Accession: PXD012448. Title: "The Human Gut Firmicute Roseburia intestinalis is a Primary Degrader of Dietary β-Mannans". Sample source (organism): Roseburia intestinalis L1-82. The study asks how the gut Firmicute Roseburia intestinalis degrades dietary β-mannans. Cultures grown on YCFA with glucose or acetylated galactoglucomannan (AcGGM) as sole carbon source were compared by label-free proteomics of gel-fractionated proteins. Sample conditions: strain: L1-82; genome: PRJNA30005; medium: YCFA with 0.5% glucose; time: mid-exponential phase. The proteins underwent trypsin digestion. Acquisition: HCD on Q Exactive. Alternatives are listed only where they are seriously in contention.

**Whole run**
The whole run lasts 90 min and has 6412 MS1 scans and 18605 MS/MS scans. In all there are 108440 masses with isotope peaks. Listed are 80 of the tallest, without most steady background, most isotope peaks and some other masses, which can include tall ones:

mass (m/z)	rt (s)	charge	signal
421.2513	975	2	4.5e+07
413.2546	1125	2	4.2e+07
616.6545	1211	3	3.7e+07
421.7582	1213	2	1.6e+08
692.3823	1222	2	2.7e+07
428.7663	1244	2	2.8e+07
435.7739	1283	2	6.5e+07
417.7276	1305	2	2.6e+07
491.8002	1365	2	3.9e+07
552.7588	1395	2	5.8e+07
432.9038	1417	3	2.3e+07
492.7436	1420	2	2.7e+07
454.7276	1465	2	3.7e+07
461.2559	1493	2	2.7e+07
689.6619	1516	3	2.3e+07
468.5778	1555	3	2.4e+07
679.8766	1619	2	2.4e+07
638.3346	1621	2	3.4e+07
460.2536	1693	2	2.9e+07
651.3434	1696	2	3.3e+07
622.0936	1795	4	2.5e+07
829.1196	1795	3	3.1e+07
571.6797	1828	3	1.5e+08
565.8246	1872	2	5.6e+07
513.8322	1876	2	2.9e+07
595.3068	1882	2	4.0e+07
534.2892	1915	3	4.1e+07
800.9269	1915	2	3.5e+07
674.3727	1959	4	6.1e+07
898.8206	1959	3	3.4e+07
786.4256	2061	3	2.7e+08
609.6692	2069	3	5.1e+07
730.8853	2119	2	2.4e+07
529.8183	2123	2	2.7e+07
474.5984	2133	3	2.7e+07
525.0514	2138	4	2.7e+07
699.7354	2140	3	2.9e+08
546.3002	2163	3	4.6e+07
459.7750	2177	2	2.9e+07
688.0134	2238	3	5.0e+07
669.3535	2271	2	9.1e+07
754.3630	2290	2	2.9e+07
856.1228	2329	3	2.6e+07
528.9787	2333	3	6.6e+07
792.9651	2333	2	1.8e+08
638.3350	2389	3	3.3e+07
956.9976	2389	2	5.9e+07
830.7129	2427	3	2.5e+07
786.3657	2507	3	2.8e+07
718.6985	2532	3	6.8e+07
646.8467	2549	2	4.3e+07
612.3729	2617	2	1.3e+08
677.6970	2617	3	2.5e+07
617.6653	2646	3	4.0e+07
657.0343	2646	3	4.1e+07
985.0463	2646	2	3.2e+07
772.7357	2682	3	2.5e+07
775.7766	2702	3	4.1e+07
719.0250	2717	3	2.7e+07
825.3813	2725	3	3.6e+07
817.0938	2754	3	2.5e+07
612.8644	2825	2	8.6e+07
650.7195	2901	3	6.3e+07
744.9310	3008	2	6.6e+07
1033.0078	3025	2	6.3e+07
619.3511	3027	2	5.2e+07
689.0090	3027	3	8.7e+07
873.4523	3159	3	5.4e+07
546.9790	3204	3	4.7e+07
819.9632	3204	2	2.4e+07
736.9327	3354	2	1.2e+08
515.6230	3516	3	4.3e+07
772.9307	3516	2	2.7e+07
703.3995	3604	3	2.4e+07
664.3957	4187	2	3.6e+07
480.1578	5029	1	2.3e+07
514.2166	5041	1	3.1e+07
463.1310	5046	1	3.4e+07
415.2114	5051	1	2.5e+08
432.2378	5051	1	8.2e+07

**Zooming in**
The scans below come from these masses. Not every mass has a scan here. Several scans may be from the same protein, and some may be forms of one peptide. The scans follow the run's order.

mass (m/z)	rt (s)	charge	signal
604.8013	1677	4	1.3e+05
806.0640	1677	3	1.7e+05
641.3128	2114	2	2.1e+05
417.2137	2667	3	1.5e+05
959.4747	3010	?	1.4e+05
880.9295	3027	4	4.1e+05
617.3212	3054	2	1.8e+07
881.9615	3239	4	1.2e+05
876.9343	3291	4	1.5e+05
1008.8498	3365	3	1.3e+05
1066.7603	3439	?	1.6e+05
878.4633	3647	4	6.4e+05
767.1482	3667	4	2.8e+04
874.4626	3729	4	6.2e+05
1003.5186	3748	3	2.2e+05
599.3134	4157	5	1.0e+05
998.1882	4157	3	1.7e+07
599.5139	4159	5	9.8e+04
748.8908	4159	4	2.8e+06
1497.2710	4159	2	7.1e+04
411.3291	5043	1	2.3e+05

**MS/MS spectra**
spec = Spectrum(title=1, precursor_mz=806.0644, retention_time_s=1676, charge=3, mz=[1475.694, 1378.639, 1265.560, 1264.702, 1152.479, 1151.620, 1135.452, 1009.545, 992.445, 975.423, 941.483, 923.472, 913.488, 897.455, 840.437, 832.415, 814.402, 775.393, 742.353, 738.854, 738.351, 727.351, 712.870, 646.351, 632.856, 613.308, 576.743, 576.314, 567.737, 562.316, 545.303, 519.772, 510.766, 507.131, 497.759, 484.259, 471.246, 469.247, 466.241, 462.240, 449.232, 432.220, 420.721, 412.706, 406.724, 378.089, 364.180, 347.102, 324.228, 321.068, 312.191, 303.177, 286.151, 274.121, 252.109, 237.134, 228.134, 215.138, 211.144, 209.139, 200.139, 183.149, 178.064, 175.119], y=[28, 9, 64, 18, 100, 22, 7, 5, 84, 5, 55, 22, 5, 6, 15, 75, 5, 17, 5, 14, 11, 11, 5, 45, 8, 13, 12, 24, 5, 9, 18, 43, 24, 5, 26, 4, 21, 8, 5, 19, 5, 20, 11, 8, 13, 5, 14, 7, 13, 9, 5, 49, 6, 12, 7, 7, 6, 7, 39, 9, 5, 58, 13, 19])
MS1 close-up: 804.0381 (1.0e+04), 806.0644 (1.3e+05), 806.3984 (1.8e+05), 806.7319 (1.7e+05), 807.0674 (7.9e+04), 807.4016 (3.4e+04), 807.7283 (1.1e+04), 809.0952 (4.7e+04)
Sequence: KAFEHNLTPILC[+57.0215]C[+57.0215]GETLEQR
Assignment confidence: confident
Source protein: Triosephosphate isomerase (tpiA, C7GDN1)
Fragment assignments:
y1	175.119
internal PI-CO	183.149
b2	200.139
internal PI	211.144
internal LT	215.138
internal NL	228.134
internal HN	252.109
internal LC[+57.0215]	274.121
y2-NH3	286.151
y2	303.177
internal LTP	312.191
internal C[+57.0215]C[+57.0215]	321.068
internal PIL	324.228
internal C[+57.0215]GE	347.102
b6++	364.180
internal C[+57.0215]C[+57.0215]G	378.089
b7++	420.721
y3	432.220
b8-H2O++	462.240
internal HNLT	466.241
b8++	471.246
internal PILC[+57.0215]	484.259
internal C[+57.0215]C[+57.0215]GE	507.131
b9-H2O++	510.766
b9++	519.772
y4	545.303
y9-H2O++	567.737
b10++	576.314
y9++	576.743
b5	613.308
b11++	632.856
y5	646.351
b12++	712.870
b6	727.351
y12++	738.351
y12++ isotope	738.854
y6	775.393
y7-H2O	814.402
y7	832.415
b7	840.437
a8	913.488
b8-H2O	923.472
b8	941.483
y8-NH3	975.423
y8	992.445
y9-NH3	1135.452
b10	1151.620
y9	1152.479
b11	1264.702
y10	1265.560
y11	1378.639
y12	1475.694

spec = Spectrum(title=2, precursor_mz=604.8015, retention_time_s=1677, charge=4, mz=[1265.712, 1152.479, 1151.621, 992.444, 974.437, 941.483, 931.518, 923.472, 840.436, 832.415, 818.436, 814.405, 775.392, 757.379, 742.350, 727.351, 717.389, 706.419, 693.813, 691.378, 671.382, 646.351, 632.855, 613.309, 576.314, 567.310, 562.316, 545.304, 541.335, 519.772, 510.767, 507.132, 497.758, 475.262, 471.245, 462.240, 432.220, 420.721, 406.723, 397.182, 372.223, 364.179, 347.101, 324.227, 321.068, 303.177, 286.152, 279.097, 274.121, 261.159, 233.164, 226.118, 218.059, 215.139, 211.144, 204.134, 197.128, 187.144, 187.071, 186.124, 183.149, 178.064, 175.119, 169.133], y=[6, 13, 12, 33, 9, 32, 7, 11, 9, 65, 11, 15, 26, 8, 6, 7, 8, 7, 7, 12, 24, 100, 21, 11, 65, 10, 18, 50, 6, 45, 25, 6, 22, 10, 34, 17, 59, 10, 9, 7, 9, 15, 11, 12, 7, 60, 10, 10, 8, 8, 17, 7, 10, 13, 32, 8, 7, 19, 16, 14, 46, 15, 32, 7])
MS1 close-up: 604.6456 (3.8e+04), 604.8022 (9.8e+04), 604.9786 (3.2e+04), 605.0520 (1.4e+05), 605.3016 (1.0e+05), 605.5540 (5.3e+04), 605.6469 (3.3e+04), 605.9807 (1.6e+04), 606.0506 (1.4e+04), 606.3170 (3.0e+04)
Same neutral mass as scan 1, in a different charge state and at about the same time. Shared peaks include scan 1's y2, y3, y4, y5, y6, y7, y8 and y9.
Sequence: KAFEHNLTPILC[+57.0215]C[+57.0215]GETLEQR
Assignment confidence: confident
Source protein: Triosephosphate isomerase (tpiA, C7GDN1)
Fragment assignments:
y1	175.119
internal PI-CO	183.149
internal GE	187.071
internal LT-CO	187.144
internal LT-H2O	197.128
internal PI	211.144
internal LT	215.139
internal C[+57.0215]G	218.059
internal LC[+57.0215]	274.121
y2-NH3	286.152
y2	303.177
internal C[+57.0215]C[+57.0215]	321.068
internal PIL	324.227
internal C[+57.0215]GE	347.101
b6++	364.179
b7++	420.721
y3	432.220
b8-H2O++	462.240
b8++	471.245
internal C[+57.0215]C[+57.0215]GE	507.132
b9-H2O++	510.767
b9++	519.772
y4	545.304
b10-H2O++	567.310
b10++	576.314
b5	613.309
b11++	632.855
y5	646.351
b6	727.351
y6-H2O	757.379
y6	775.392
y7-H2O	814.405
y7	832.415
b7	840.436
b8-H2O	923.472
b8	941.483
y8-H2O	974.437
y8	992.444
b10	1151.621
y9	1152.479

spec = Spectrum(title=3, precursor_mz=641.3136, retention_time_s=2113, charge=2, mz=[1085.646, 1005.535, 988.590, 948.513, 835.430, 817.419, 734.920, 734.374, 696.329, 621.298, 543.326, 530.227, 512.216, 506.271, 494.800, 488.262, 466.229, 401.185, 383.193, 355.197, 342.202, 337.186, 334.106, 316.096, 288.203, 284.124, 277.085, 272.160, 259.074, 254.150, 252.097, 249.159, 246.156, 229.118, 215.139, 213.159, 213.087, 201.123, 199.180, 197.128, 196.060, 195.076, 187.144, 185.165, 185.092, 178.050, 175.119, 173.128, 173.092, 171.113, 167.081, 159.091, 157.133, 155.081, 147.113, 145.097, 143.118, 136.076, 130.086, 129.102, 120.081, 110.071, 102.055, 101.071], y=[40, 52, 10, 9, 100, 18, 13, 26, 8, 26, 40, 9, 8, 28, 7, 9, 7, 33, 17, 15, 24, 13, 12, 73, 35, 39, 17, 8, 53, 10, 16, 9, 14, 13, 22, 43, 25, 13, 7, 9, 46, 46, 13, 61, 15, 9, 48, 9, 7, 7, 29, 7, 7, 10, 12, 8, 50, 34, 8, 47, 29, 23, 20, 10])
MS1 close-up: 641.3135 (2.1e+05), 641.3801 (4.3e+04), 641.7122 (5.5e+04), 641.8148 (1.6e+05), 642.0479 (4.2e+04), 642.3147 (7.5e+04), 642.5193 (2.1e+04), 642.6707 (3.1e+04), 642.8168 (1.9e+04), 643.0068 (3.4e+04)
Sequence: EM[+15.9949]GITLDW[+31.9898]IR
Assignment confidence: probable
Source protein: Triosephosphate isomerase (tpiA, C7GDN1)
Fragment assignments:
a1	102.055
immonium W	159.091
y1	175.119
b2-CH4SO	213.087
internal GIT-H2O	254.150
b2-H2O	259.074
internal GIT	272.160
b2	277.085
y2	288.203
b3-H2O	316.096
b3	334.106
b4-CH4SO	383.193
y3-H2O	488.262
y3	506.271
b5-H2O	530.227
y4	621.298
y6-H2O	817.419
y6	835.430
y7	948.513
y8	1005.535

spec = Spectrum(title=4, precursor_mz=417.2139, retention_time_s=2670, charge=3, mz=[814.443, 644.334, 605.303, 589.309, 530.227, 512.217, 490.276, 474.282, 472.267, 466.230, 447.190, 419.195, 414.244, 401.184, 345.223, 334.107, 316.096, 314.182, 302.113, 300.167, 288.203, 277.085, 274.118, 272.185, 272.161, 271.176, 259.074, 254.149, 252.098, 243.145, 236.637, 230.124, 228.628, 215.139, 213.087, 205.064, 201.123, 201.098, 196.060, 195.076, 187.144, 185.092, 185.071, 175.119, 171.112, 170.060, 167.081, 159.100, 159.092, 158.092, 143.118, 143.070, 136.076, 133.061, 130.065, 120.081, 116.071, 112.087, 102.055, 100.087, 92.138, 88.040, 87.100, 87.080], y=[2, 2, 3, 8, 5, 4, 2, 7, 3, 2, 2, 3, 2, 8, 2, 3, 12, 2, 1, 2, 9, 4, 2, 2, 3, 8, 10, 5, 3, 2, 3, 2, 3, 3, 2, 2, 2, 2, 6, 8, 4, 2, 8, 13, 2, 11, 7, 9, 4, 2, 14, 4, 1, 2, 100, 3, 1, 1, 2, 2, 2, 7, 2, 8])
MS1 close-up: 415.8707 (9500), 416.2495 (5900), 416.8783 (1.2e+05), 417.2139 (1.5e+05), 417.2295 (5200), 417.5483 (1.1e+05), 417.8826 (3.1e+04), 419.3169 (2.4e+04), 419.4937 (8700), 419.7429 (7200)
Relative to scan 3, the neutral mass is about 31.99 Da lighter. Shared peaks include that scan's b2, b3, y1 and y2. Moved by the same mass: that scan's y3 to 474.282, y4 to 589.309.
Sequence: EM[+15.9949]GITLDWIR
Assignment confidence: confident
Source protein: Triosephosphate isomerase (tpiA, C7GDN1)
Fragment assignments:
immonium D	88.040
a1	102.055
immonium R-NH3	112.087
y1-NH3	158.092
immonium W	159.092
y1	175.119
b2-CH4SO	213.087
internal GIT-H2O	254.149
b2-H2O	259.074
y2-NH3	271.176
internal GIT	272.161
b2	277.085
y2	288.203
b3-H2O	316.096
b3	334.107
a4	419.195
b4	447.190
y3	474.282
b5-H2O	530.227
y4	589.309

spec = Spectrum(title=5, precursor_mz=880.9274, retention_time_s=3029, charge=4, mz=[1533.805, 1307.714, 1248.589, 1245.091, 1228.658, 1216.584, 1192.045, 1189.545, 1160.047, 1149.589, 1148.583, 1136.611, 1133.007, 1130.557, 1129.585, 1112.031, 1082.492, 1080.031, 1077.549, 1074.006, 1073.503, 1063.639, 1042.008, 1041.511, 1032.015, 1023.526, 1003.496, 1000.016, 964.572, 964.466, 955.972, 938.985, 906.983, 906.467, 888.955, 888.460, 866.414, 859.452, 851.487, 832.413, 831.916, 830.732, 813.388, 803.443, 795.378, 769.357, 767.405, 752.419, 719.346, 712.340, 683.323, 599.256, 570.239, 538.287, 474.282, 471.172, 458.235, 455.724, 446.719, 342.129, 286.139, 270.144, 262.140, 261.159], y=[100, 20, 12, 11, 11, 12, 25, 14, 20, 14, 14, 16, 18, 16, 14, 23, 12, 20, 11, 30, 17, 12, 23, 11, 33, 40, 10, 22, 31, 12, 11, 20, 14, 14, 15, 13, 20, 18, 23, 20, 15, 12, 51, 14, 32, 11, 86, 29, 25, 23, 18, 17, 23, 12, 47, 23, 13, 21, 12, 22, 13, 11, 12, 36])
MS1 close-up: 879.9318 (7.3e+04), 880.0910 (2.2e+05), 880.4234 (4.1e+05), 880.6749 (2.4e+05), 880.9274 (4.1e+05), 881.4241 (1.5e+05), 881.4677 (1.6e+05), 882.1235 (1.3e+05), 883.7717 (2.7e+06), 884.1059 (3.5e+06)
Sequence: AFEHNLTPILC[+57.0215]C[+57.0215]GETLEQREM[+15.9949]GITLDWIR picked at isotope +2
Assignment confidence: confident
Source protein: Triosephosphate isomerase (tpiA, C7GDN1)
Fragment assignments:
b8-H2O++	446.719
b8++	455.724
y3	474.282
b5	599.256
b6	712.340
b7-H2O	795.378
y6	803.443
b7	813.388
y13++	831.916
y13++ isotope	832.413
y14++	888.460
y14++ isotope	888.955
y15-CH4SO++	906.983
y15++	938.985
y17-CH4SO++	1000.016
y16++	1003.496
b9	1023.526
y17++	1032.015
y18-CH4SO++	1080.031
y18++	1112.031
b10	1136.611
y19-CH4SO++	1160.047
y19++	1192.045
y20-CH4SO++	1216.584
y20++	1248.589

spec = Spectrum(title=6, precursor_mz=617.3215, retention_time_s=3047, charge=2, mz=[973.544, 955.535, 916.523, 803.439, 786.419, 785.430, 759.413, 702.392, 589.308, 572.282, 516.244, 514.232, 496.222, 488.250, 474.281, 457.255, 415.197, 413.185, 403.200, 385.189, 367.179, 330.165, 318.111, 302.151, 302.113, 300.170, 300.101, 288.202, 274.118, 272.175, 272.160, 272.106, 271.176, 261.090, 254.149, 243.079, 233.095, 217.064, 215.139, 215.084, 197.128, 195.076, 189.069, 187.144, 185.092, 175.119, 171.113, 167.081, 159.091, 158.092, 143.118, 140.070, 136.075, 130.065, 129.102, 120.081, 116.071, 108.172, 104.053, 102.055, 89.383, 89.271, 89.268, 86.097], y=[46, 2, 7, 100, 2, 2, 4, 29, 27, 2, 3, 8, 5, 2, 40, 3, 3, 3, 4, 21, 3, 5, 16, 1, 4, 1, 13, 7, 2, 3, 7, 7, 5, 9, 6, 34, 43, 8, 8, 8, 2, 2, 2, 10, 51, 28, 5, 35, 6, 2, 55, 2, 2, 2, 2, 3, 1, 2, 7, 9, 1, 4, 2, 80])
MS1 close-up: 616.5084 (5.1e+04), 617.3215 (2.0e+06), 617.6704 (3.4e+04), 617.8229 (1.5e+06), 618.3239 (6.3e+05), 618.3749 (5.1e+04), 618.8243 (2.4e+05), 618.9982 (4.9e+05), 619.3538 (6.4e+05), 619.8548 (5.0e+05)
Compared with scan 4, this peptide measures about 15.99 Da lighter. Recurring here: that scan's y1, y2, y3 and y4. Moved by the same mass: that scan's b2 to 261.090, b3 to 318.111.
Sequence: EMGITLDWIR
Assignment confidence: confident
Source protein: Triosephosphate isomerase (tpiA, C7GDN1)
Fragment assignments:
immonium L/I	86.097
a1	102.055
immonium M	104.053
internal GI-CO	143.118
y1-NH3	158.092
immonium W	159.091
internal GI	171.113
y1	175.119
internal IT-CO	187.144
internal MG	189.069
internal IT-H2O	197.128
internal IT	215.139
a2	233.095
b2-H2O	243.079
internal GIT-H2O	254.149
b2	261.090
y2-NH3	271.176
internal GIT	272.160
internal WI-CO	272.175
internal DW-CO	274.118
y2	288.202
b3-H2O	300.101
internal WI	300.170
internal DW	302.113
internal MGI	302.151
b3	318.111
internal TLD	330.165
internal MGIT	403.200
b4-H2O	413.185
internal LDW	415.197
y3-NH3	457.255
y3	474.281
b5-H2O	514.232
internal TLDW	516.244
y4-NH3	572.282
y4	589.308
y5	702.392
y6-H2O	785.430
y6-NH3	786.419
y6	803.439
y7	916.523
y8-H2O	955.535
y8	973.544

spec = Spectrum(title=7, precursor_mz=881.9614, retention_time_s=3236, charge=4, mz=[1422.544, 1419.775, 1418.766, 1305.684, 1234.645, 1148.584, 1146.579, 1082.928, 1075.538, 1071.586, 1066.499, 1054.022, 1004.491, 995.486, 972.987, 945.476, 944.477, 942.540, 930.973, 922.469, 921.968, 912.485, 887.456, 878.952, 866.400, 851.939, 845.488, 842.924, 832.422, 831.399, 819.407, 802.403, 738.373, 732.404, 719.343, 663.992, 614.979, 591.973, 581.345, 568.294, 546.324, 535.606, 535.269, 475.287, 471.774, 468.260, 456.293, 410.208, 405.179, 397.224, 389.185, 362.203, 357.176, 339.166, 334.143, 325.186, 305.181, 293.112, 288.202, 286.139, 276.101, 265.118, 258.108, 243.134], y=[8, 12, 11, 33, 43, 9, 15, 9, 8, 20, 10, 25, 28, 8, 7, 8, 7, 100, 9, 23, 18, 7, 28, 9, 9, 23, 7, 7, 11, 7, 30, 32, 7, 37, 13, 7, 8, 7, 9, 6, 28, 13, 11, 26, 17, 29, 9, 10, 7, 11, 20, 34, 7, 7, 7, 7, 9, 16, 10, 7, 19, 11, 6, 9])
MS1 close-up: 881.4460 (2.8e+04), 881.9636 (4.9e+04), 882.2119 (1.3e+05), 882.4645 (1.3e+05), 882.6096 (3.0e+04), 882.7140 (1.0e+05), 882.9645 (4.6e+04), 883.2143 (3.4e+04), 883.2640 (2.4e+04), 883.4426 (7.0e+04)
Sequence: M[+15.9949]QIKSDLKDVTAEQVASM[+15.9949]VIAYEPIWAIGTGK
Assignment confidence: confident
Source protein: Triosephosphate isomerase (tpiA, C7GDN1)
Fragment assignments:
internal EQ	258.108
internal YE-CO	265.118
b2	276.101
internal YE	293.112
y3	305.181
b3-CH4SO	325.186
internal SM[+15.9949]V	334.143
internal EQV-H2O	339.166
internal EQV	357.176
y4	362.203
b3	389.185
internal PIW	397.224
internal VASM[+15.9949]	405.179
internal PIWA	468.260
y9++	471.774
y5	475.287
b14+++	535.269
b14+++ isotope	535.606
y6	546.324
b15+++	568.294
internal PIWAI	581.345
b16+++	591.973
b6	719.343
y7	732.404
b13++	738.373
b14++	802.403
b7	832.422
y8	845.488
b15++	851.939
b16++	887.456
b17-H2O++	921.968
b17-H2O++ isotope	922.469
b17++	930.973
y9	942.540
b18-H2O++	995.486
b18++	1004.491
b19++	1054.022
y10	1071.586
b9	1075.538
y11	1234.645
y12	1305.684
y13	1418.766
y13 isotope	1419.775

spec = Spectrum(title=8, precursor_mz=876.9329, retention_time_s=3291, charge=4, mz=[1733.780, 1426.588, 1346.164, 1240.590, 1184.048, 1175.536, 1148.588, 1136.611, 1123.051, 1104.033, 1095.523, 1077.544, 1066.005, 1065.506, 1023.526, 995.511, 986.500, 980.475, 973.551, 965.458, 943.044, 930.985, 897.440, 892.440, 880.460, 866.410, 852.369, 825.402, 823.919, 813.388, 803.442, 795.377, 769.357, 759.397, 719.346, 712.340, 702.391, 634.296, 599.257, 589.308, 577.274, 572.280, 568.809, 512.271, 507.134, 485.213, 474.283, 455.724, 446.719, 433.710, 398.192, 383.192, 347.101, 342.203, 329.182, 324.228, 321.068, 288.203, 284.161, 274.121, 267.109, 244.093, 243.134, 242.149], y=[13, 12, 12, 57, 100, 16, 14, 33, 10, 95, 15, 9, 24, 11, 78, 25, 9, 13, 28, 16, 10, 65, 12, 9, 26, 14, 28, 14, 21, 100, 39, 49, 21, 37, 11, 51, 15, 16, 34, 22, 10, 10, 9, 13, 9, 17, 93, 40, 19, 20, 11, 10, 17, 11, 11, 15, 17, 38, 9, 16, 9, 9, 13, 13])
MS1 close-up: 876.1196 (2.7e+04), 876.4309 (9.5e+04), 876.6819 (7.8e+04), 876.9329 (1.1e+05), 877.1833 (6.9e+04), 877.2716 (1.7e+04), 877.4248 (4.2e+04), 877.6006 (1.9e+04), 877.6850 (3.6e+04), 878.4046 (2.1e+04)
Sequence: AFEHNLTPILC[+57.0215]C[+57.0215]GETLEQREMGITLDWIR picked at isotope +2
Assignment confidence: confident
Source protein: Triosephosphate isomerase (tpiA, C7GDN1)
Fragment assignments:
internal LE	243.134
internal EH	267.109
internal LC[+57.0215]	274.121
y2	288.203
internal C[+57.0215]C[+57.0215]	321.068
internal PIL	324.228
internal NLT	329.182
internal C[+57.0215]GE	347.101
b7-H2O++	398.192
b8-H2O++	446.719
b8++	455.724
y3	474.283
b4	485.213
internal C[+57.0215]C[+57.0215]GE	507.134
b9++	512.271
b10++	568.809
y4-NH3	572.280
y4	589.308
b5	599.257
y5	702.391
b6	712.340
y12++	759.397
b7-H2O	795.377
y6	803.442
b7	813.388
y13++	823.919
y14++	880.460
y22+++	897.440
y15++	930.985
y8	973.551
y16-H2O++	986.500
y16++	995.511
b9	1023.526
y27+++	1095.523
y18++	1104.033
b10	1136.611
y19-NH3++	1175.536
y19++	1184.048
y20++	1240.590

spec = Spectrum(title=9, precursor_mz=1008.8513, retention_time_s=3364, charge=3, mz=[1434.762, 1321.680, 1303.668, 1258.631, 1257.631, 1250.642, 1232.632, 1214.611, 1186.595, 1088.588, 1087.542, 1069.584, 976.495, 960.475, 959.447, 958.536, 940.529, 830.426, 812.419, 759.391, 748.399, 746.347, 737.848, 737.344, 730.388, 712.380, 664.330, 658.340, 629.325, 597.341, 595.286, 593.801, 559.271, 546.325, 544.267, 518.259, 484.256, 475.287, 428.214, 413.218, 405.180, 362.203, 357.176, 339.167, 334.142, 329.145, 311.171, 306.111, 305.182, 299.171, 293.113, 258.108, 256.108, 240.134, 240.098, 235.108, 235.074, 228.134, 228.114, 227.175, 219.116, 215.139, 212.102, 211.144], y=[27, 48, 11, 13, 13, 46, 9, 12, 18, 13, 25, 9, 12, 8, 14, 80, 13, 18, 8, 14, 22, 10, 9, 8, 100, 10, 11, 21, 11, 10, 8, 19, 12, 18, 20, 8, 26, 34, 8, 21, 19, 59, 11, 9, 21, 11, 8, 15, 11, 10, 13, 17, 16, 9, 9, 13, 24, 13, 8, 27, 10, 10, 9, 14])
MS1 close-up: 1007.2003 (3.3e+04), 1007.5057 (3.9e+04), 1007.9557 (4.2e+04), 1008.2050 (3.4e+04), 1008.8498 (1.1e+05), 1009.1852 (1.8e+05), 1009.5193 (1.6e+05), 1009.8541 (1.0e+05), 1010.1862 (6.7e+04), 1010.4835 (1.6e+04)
Relative to scan 7, this peptide measures about 500.28 Da lighter. Recurring here: that scan's y3, y4, y5 and y6.
Sequence: SDLKDVTAEQVASM[+15.9949]VIAYEPIW[+15.9949]AIGTGK
Assignment confidence: likely
Source protein: Triosephosphate isomerase (tpiA, C7GDN1), if the peptide is right
Fragment assignments:
internal PI	211.144
internal QV	228.134
internal SM[+15.9949]	235.074
internal AY	235.108
internal EQ-H2O	240.098
internal EQ	258.108
internal YE	293.113
internal QVA	299.171
y3	305.182
internal ASM[+15.9949]	306.111
internal AEQ	329.145
internal SM[+15.9949]V	334.142
internal EQV-H2O	339.167
internal EQV	357.176
y4	362.203
internal VASM[+15.9949]	405.180
internal PIW[+15.9949]	413.218
internal AEQV	428.214
y5	475.287
internal PIW[+15.9949]A	484.256
b10++	544.267
y6	546.325
b5	559.271
b11++	593.801
internal PIW[+15.9949]AI	597.341
b12++	629.325
b6	658.340
y7-H2O	730.388
b14-H2O++	737.344
b14-H2O++ isotope	737.848
b14++	746.347
y7	748.399
b7	759.391
b8-H2O	812.419
b8	830.426
y9-H2O	940.529
y9	958.536
b18-H2O++	960.475
b11	1186.595
y11-H2O	1232.632
y11	1250.642
b12	1257.631
b12 isotope	1258.631
y12-H2O	1303.668
y12	1321.680
y13	1434.762

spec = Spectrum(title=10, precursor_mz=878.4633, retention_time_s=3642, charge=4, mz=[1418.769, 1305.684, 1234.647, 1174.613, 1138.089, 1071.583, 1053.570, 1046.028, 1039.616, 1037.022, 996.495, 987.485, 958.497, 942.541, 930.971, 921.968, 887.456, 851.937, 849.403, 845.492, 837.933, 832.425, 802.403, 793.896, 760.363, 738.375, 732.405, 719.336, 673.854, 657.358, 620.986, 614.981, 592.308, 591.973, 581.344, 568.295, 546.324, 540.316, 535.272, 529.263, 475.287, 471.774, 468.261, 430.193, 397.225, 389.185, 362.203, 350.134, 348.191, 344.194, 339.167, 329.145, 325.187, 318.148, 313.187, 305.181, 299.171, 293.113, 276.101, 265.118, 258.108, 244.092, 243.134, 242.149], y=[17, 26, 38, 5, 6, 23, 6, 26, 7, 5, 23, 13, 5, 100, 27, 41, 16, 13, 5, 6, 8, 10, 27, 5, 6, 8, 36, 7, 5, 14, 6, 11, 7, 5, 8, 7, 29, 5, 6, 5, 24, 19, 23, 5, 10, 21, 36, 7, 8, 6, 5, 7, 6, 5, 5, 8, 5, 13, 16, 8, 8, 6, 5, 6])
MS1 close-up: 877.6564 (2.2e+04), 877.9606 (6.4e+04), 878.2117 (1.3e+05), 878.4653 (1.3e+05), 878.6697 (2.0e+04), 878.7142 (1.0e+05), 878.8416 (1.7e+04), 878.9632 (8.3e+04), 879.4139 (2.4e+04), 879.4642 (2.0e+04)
Sequence: M[+15.9949]QIKSDLKDVTAEQVASMVIAYEPIWAIGTGK picked at isotope +2
Assignment confidence: confident
Source protein: Triosephosphate isomerase (tpiA, C7GDN1)
Fragment assignments:
internal QI	242.149
internal EQ	258.108
internal YE-CO	265.118
b2	276.101
internal YE	293.113
internal QVA	299.171
y3	305.181
internal SMV	318.148
b3-CH4SO	325.187
internal AEQ	329.145
y4-H2O	344.194
internal IAY	348.191
y4	362.203
b3	389.185
internal PIW	397.225
internal TAEQ	430.193
internal PIWA	468.261
y9++	471.774
y5	475.287
b14+++	535.272
b5-CH4SO	540.316
y6	546.324
b15+++	568.295
internal PIWAI	581.344
b16+++	591.973
b16+++ isotope	592.308
b17+++	620.986
b12++	673.854
b6	719.336
y7	732.405
b13++	738.375
b14-NH3++	793.896
b14++	802.403
b7	832.425
y8	845.492
b15++	851.937
b16++	887.456
b17-H2O++	921.968
b17++	930.971
y9	942.541
b18-H2O++	987.485
b18++	996.495
b19-H2O++	1037.022
b19++	1046.028
y10-H2O	1053.570
y10	1071.583
b21++	1138.089
b10	1174.613
y11	1234.647
y12	1305.684
y13	1418.769

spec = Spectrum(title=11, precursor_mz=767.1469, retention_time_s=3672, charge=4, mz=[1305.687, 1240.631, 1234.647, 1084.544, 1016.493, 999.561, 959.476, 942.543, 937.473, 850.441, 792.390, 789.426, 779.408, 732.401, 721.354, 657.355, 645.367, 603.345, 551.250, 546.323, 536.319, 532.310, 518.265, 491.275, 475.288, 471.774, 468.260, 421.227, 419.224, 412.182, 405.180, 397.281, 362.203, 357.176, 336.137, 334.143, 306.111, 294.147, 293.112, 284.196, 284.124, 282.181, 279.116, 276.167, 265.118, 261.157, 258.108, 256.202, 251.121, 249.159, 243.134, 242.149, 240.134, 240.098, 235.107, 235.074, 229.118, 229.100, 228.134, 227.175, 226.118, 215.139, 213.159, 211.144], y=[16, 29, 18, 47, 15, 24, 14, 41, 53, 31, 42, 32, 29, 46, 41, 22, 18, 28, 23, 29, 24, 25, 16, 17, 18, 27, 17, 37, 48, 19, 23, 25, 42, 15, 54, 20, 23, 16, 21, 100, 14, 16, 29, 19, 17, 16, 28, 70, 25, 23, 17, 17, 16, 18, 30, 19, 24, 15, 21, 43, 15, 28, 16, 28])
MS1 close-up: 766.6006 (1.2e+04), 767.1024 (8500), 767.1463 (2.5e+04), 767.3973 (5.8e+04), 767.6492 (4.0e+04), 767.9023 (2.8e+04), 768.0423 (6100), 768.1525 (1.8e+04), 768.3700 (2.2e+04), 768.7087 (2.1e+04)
Sequence: SDLK[+57.0215]DVTAEQVASM[+15.9949]VIAYEPIWAIGTGK
Assignment confidence: unlikely
Not ruled out: [+57.0215]-SDLKDVTAEQVASM[+15.9949]VIAYEPIWAIGTGK - unlikely
Too few site-determining ions to place the modification firmly.
Source protein: Triosephosphate isomerase (tpiA, C7GDN1), if the peptide is right
Fragment assignments (best match):
y4	362.203
y9++	471.774
y5	475.288
y6	546.323
y7	732.401
y9	942.543
b9	1016.493
y11	1234.647
y12	1305.687

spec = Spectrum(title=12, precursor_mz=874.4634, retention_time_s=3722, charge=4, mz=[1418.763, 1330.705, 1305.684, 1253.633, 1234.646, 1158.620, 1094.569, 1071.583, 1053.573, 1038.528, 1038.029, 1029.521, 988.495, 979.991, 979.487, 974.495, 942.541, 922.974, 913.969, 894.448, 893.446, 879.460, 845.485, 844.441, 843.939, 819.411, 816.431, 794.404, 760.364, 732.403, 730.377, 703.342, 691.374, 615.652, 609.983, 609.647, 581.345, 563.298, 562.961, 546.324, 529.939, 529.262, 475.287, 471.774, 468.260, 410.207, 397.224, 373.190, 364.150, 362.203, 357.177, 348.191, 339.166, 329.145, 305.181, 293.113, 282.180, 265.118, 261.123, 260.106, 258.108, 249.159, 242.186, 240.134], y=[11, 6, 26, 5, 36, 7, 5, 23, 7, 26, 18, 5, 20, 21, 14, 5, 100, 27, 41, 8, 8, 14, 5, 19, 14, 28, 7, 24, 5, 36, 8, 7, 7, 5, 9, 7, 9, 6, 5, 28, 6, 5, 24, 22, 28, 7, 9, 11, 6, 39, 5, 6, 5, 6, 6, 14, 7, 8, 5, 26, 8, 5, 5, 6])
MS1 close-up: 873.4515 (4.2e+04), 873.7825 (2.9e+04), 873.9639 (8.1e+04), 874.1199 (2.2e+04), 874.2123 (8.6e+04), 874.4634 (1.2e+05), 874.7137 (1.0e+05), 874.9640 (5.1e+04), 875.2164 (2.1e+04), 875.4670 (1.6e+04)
Sequence: MQIKSDLKDVTAEQVASMVIAYEPIWAIGTGK picked at isotope +2
Assignment confidence: confident
Source protein: Triosephosphate isomerase (tpiA, C7GDN1)
Fragment assignments:
internal IK	242.186
internal EQ	258.108
b2	260.106
internal YE-CO	265.118
internal YE	293.113
y3	305.181
internal AEQ	329.145
internal EQV-H2O	339.166
internal IAY	348.191
internal EQV	357.177
y4	362.203
internal AYE	364.150
b3	373.190
internal PIW	397.224
internal PIWA	468.260
y9++	471.774
y5	475.287
b14+++	529.939
y6	546.324
b15+++	562.961
b15+++ isotope	563.298
internal PIWAI	581.345
b17+++	615.652
b6	703.342
b13++	730.377
y7	732.403
b14++	794.404
b7	816.431
b15++	843.939
b15++ isotope	844.441
y8	845.485
b16++	879.460
b17-H2O++	913.969
b17++	922.974
y9	942.541
b18-H2O++	979.487
b18-H2O++ isotope	979.991
b18++	988.495
b19-NH3++	1029.521
b19++	1038.029
b19++ isotope	1038.528
y10-H2O	1053.573
y10	1071.583
b20++	1094.569
b10	1158.620
y11	1234.646
y12	1305.684
b12	1330.705
y13	1418.763

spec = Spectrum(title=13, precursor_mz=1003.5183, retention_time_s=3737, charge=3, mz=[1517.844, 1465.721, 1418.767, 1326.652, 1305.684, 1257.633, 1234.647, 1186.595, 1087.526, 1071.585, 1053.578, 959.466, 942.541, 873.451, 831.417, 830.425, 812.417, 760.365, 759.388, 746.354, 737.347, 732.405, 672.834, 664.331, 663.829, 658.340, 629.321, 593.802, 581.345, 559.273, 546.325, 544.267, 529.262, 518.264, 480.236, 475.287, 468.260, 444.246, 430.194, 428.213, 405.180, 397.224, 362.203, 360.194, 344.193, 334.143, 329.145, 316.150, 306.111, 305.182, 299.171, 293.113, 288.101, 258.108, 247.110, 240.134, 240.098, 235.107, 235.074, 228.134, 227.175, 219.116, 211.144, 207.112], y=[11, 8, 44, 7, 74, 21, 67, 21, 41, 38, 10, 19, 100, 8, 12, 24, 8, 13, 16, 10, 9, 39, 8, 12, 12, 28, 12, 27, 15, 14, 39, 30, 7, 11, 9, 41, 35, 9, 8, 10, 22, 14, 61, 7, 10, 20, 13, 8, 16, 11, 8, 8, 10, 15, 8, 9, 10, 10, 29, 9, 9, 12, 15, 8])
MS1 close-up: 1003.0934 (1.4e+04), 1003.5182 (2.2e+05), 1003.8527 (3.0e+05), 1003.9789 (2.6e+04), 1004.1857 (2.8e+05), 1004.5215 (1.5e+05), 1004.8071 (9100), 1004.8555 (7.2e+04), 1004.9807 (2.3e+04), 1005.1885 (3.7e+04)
Against scan 7, the neutral mass is about 516.28 Da lighter. The peaks in common include scan 7's y5, y6, y7, y9, y10, y11, y12 and y13. Shifted by that mass, divided by the ion's charge: that scan's b13++ to 480.236 (b9++ here), b14++ to 544.267 (b10++ here), b15++ to 593.802 (b11++ here), b16++ to 629.321 (b12++ here), b17++ to 672.834 (b13++ here).
Sequence: SDLKDVTAEQVASM[+15.9949]VIAYEPIWAIGTGK
Assignment confidence: confident
Source protein: Triosephosphate isomerase (tpiA, C7GDN1)
Fragment assignments:
internal AY-CO	207.112
internal PI	211.144
internal M[+15.9949]V-CO	219.116
internal QV	228.134
internal SM[+15.9949]	235.074
internal AY	235.107
internal EQ-H2O	240.098
internal M[+15.9949]V	247.110
internal EQ	258.108
internal ASM[+15.9949]-H2O	288.101
internal YE	293.113
internal QVA	299.171
y3	305.182
internal ASM[+15.9949]	306.111
b3	316.150
internal AEQ	329.145
internal SM[+15.9949]V	334.143
y4-H2O	344.193
internal M[+15.9949]VI	360.194
y4	362.203
internal PIW	397.224
internal VASM[+15.9949]	405.180
internal AEQV	428.213
internal TAEQ	430.194
b4	444.246
internal PIWA	468.260
y5	475.287
b9++	480.236
b10++	544.267
y6	546.325
b5	559.273
internal PIWAI	581.345
b11++	593.802
b12++	629.321
b6	658.340
b13-H2O++	663.829
b13-H2O++ isotope	664.331
b13++	672.834
y7	732.405
b14-H2O++	737.347
b14++	746.354
b7	759.388
b8-H2O	812.417
b8	830.425
y9	942.541
b9	959.466
y10-H2O	1053.578
y10	1071.585
b10	1087.526
b11	1186.595
y11	1234.647
b12	1257.633
y12	1305.684
b13-H2O	1326.652
y13	1418.767
y14	1517.844

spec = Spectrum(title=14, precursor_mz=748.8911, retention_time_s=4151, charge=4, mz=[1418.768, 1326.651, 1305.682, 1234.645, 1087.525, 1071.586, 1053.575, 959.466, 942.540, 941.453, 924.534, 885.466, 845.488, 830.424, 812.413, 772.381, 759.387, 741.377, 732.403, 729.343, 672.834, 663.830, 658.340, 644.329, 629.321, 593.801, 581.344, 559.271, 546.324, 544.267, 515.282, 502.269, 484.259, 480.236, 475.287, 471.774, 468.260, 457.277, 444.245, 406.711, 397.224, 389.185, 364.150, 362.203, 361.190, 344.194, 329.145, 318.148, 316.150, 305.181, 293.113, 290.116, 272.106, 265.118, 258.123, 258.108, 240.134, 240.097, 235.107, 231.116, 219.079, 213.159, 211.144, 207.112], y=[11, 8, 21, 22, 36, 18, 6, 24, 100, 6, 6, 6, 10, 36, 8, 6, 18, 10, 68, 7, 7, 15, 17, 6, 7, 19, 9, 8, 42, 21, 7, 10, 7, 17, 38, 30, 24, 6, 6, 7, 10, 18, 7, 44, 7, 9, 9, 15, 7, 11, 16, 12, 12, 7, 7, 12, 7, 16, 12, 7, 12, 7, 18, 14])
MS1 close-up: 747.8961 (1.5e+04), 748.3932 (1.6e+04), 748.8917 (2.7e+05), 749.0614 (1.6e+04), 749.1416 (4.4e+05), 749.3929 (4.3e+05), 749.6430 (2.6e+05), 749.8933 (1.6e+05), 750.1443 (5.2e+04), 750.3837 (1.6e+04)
Relative to scan 13, the neutral mass is about 16.00 Da lighter. The peaks in common include that scan's y5, y6, y7, y9, y10, y11, y12 and y13.
Sequence: SDLKDVTAEQVASMVIAYEPIWAIGTGK
Assignment confidence: confident
Source protein: Triosephosphate isomerase (tpiA, C7GDN1)
Fragment assignments:
internal AY-CO	207.112
internal PI	211.144
internal VI	213.159
internal SM	219.079
internal MV	231.116
internal AY	235.107
internal EQ-H2O	240.097
internal EQ	258.108
internal WA	258.123
internal YE-CO	265.118
internal ASM-H2O	272.106
internal ASM	290.116
internal YE	293.113
y3	305.181
b3	316.150
internal SMV	318.148
internal AEQ	329.145
y4-H2O	344.194
y4	362.203
internal AYE	364.150
internal VASM	389.185
internal PIW	397.224
b8-H2O++	406.711
b4	444.245
y5-H2O	457.277
internal PIWA	468.260
y9++	471.774
y5	475.287
b9++	480.236
b10++	544.267
y6	546.324
b5	559.271
internal PIWAI	581.344
b11++	593.801
b12++	629.321
b6	658.340
b13-H2O++	663.830
b13++	672.834
b14-H2O++	729.343
y7	732.403
b7-H2O	741.377
b7	759.387
b8-H2O	812.413
b8	830.424
y8	845.488
y9-H2O	924.534
b9-H2O	941.453
y9	942.540
b9	959.466
y10-H2O	1053.575
y10	1071.586
b10	1087.525
y11	1234.645
y12	1305.682
b13-H2O	1326.651
y13	1418.768

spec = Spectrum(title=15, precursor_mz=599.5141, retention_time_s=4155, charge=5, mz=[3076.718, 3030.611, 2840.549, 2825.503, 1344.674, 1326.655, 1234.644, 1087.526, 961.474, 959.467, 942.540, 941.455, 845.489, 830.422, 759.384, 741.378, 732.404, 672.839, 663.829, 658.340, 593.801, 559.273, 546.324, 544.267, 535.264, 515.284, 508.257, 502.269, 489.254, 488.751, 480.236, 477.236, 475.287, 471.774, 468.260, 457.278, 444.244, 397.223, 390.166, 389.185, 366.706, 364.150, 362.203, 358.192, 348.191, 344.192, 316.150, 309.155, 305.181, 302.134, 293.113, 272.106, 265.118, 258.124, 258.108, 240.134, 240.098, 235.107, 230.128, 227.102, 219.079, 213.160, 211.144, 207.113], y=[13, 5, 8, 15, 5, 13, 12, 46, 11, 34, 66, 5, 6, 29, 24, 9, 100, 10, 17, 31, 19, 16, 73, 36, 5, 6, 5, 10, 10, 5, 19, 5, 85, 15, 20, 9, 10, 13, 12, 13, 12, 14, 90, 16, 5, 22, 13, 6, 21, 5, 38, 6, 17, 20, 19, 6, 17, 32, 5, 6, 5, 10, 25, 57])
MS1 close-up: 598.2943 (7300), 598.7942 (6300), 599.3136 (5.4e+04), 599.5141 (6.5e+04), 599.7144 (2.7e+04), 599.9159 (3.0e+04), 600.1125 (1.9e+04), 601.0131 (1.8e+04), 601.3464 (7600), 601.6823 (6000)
Sequence: SDLKDVTAEQVASMVIAYEPIWAIGTGK picked at isotope +1
Assignment confidence: confident
Source protein: Triosephosphate isomerase (tpiA, C7GDN1)
Fragment assignments:
internal AY-CO	207.113
internal PI	211.144
internal VI	213.160
internal SM	219.079
internal EP	227.102
internal WA-CO	230.128
internal AY	235.107
internal EQ-H2O	240.098
internal EQ	258.108
internal WA	258.124
internal YE-CO	265.118
internal YE	293.113
internal TAE	302.134
y3	305.181
b3	316.150
y4-H2O	344.192
internal IAY	348.191
y7-NH3++	358.192
y4	362.203
internal AYE	364.150
y7++	366.706
internal VASM	389.185
internal YEP	390.166
internal PIW	397.223
b4	444.244
y5-H2O	457.278
internal PIWA	468.260
y9++	471.774
y5	475.287
internal IAYE	477.236
b9++	480.236
b10-H2O++	535.264
b10++	544.267
y6	546.324
b5	559.273
b11++	593.801
b6	658.340
b13-H2O++	663.829
b13++	672.839
y7	732.404
b7-H2O	741.378
b7	759.384
b8	830.422
y8	845.489
b9-H2O	941.455
y9	942.540
b9	959.467
b18++	961.474
b10	1087.526
y11	1234.644
b13-H2O	1326.655
b13	1344.674

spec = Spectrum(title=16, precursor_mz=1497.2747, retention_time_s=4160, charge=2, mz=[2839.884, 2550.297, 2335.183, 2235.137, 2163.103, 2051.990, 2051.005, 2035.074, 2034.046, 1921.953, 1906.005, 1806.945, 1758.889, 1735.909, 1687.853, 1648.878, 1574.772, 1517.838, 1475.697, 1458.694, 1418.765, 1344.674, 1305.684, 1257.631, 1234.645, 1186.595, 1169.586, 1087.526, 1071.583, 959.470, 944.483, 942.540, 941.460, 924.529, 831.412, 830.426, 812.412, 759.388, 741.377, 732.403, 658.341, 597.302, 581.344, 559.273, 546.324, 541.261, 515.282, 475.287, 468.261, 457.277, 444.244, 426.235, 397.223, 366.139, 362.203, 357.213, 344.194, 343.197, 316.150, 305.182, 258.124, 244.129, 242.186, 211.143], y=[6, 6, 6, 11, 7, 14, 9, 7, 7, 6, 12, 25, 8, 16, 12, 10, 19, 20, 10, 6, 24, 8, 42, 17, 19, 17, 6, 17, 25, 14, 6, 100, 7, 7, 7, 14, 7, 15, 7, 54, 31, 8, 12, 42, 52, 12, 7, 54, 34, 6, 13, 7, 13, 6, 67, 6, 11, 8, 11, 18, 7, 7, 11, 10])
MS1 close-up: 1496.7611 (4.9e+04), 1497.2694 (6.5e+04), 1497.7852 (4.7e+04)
Sequence: SDLKDVTAEQVASMVIAYEPIWAIGTGK picked at isotope +1
Assignment confidence: confident
Source protein: Triosephosphate isomerase (tpiA, C7GDN1)
Fragment assignments:
internal PI	211.143
internal LK	242.186
internal KD	244.129
internal WA	258.124
y3	305.182
b3	316.150
internal KDV	343.197
y4-H2O	344.194
internal DLK	357.213
y4	362.203
internal PIW	397.223
b4-H2O	426.235
b4	444.244
y5-H2O	457.277
internal PIWA	468.261
y5	475.287
b5-H2O	541.261
y6	546.324
b5	559.273
internal PIWAI	581.344
b6	658.341
y7	732.403
b7-H2O	741.377
b7	759.388
b8-H2O	812.412
b8	830.426
y9-H2O	924.529
b9-H2O	941.460
y9	942.540
b9	959.470
y10	1071.583
b10	1087.526
b11	1186.595
y11	1234.645
b12	1257.631
y12	1305.684
b13	1344.674
y13	1418.765
b14	1475.697
y14	1517.838
b15	1574.772
y15	1648.878
b16	1687.853
y16	1735.909
b17	1758.889
y17	1806.945
y18	1906.005
b18	1921.953
b19	2051.005
y20	2163.103
y22	2335.183

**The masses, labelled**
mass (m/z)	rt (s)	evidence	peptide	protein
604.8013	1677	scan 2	KAFEHNLTPILC[+57.0215]C[+57.0215]GETLEQR	tpiA
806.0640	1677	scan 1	KAFEHNLTPILC[+57.0215]C[+57.0215]GETLEQR	tpiA
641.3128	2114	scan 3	EM[+15.9949]GITLDW[+31.9898]IR	tpiA
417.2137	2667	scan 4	EM[+15.9949]GITLDWIR	tpiA
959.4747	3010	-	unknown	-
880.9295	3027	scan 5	AFEHNLTPILC[+57.0215]C[+57.0215]GETLEQREM[+15.9949]GITLDWIR picked at isotope +2	tpiA
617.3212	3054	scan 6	EMGITLDWIR	tpiA
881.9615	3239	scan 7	M[+15.9949]QIKSDLKDVTAEQVASM[+15.9949]VIAYEPIWAIGTGK	tpiA
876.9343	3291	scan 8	AFEHNLTPILC[+57.0215]C[+57.0215]GETLEQREMGITLDWIR picked at isotope +2	tpiA
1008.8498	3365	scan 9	SDLKDVTAEQVASM[+15.9949]VIAYEPIW[+15.9949]AIGTGK (uncertain)	tpiA, if the peptide is right
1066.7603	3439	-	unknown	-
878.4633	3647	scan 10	M[+15.9949]QIKSDLKDVTAEQVASMVIAYEPIWAIGTGK picked at isotope +2	tpiA
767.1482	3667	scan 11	SDLK[+57.0215]DVTAEQVASM[+15.9949]VIAYEPIWAIGTGK (only a guess)	tpiA, if the peptide is right
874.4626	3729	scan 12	MQIKSDLKDVTAEQVASMVIAYEPIWAIGTGK picked at isotope +2	tpiA
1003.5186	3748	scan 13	SDLKDVTAEQVASM[+15.9949]VIAYEPIWAIGTGK	tpiA
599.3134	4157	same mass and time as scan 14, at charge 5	SDLKDVTAEQVASMVIAYEPIWAIGTGK	tpiA
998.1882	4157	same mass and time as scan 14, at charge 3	SDLKDVTAEQVASMVIAYEPIWAIGTGK	tpiA
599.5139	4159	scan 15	SDLKDVTAEQVASMVIAYEPIWAIGTGK picked at isotope +1	tpiA
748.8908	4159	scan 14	SDLKDVTAEQVASMVIAYEPIWAIGTGK	tpiA
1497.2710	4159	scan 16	SDLKDVTAEQVASMVIAYEPIWAIGTGK picked at isotope +1	tpiA
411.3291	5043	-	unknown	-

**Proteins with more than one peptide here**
- Scans 1, 2, 3, 4, 5, 6, 7, 8, 10, 12, 13, 14, 15 and 16: 5 peptides of Triosephosphate isomerase (tpiA, C7GDN1). These scans cover residues 115-176 of its 249 residues. Scans 9 and 11 may belong here too.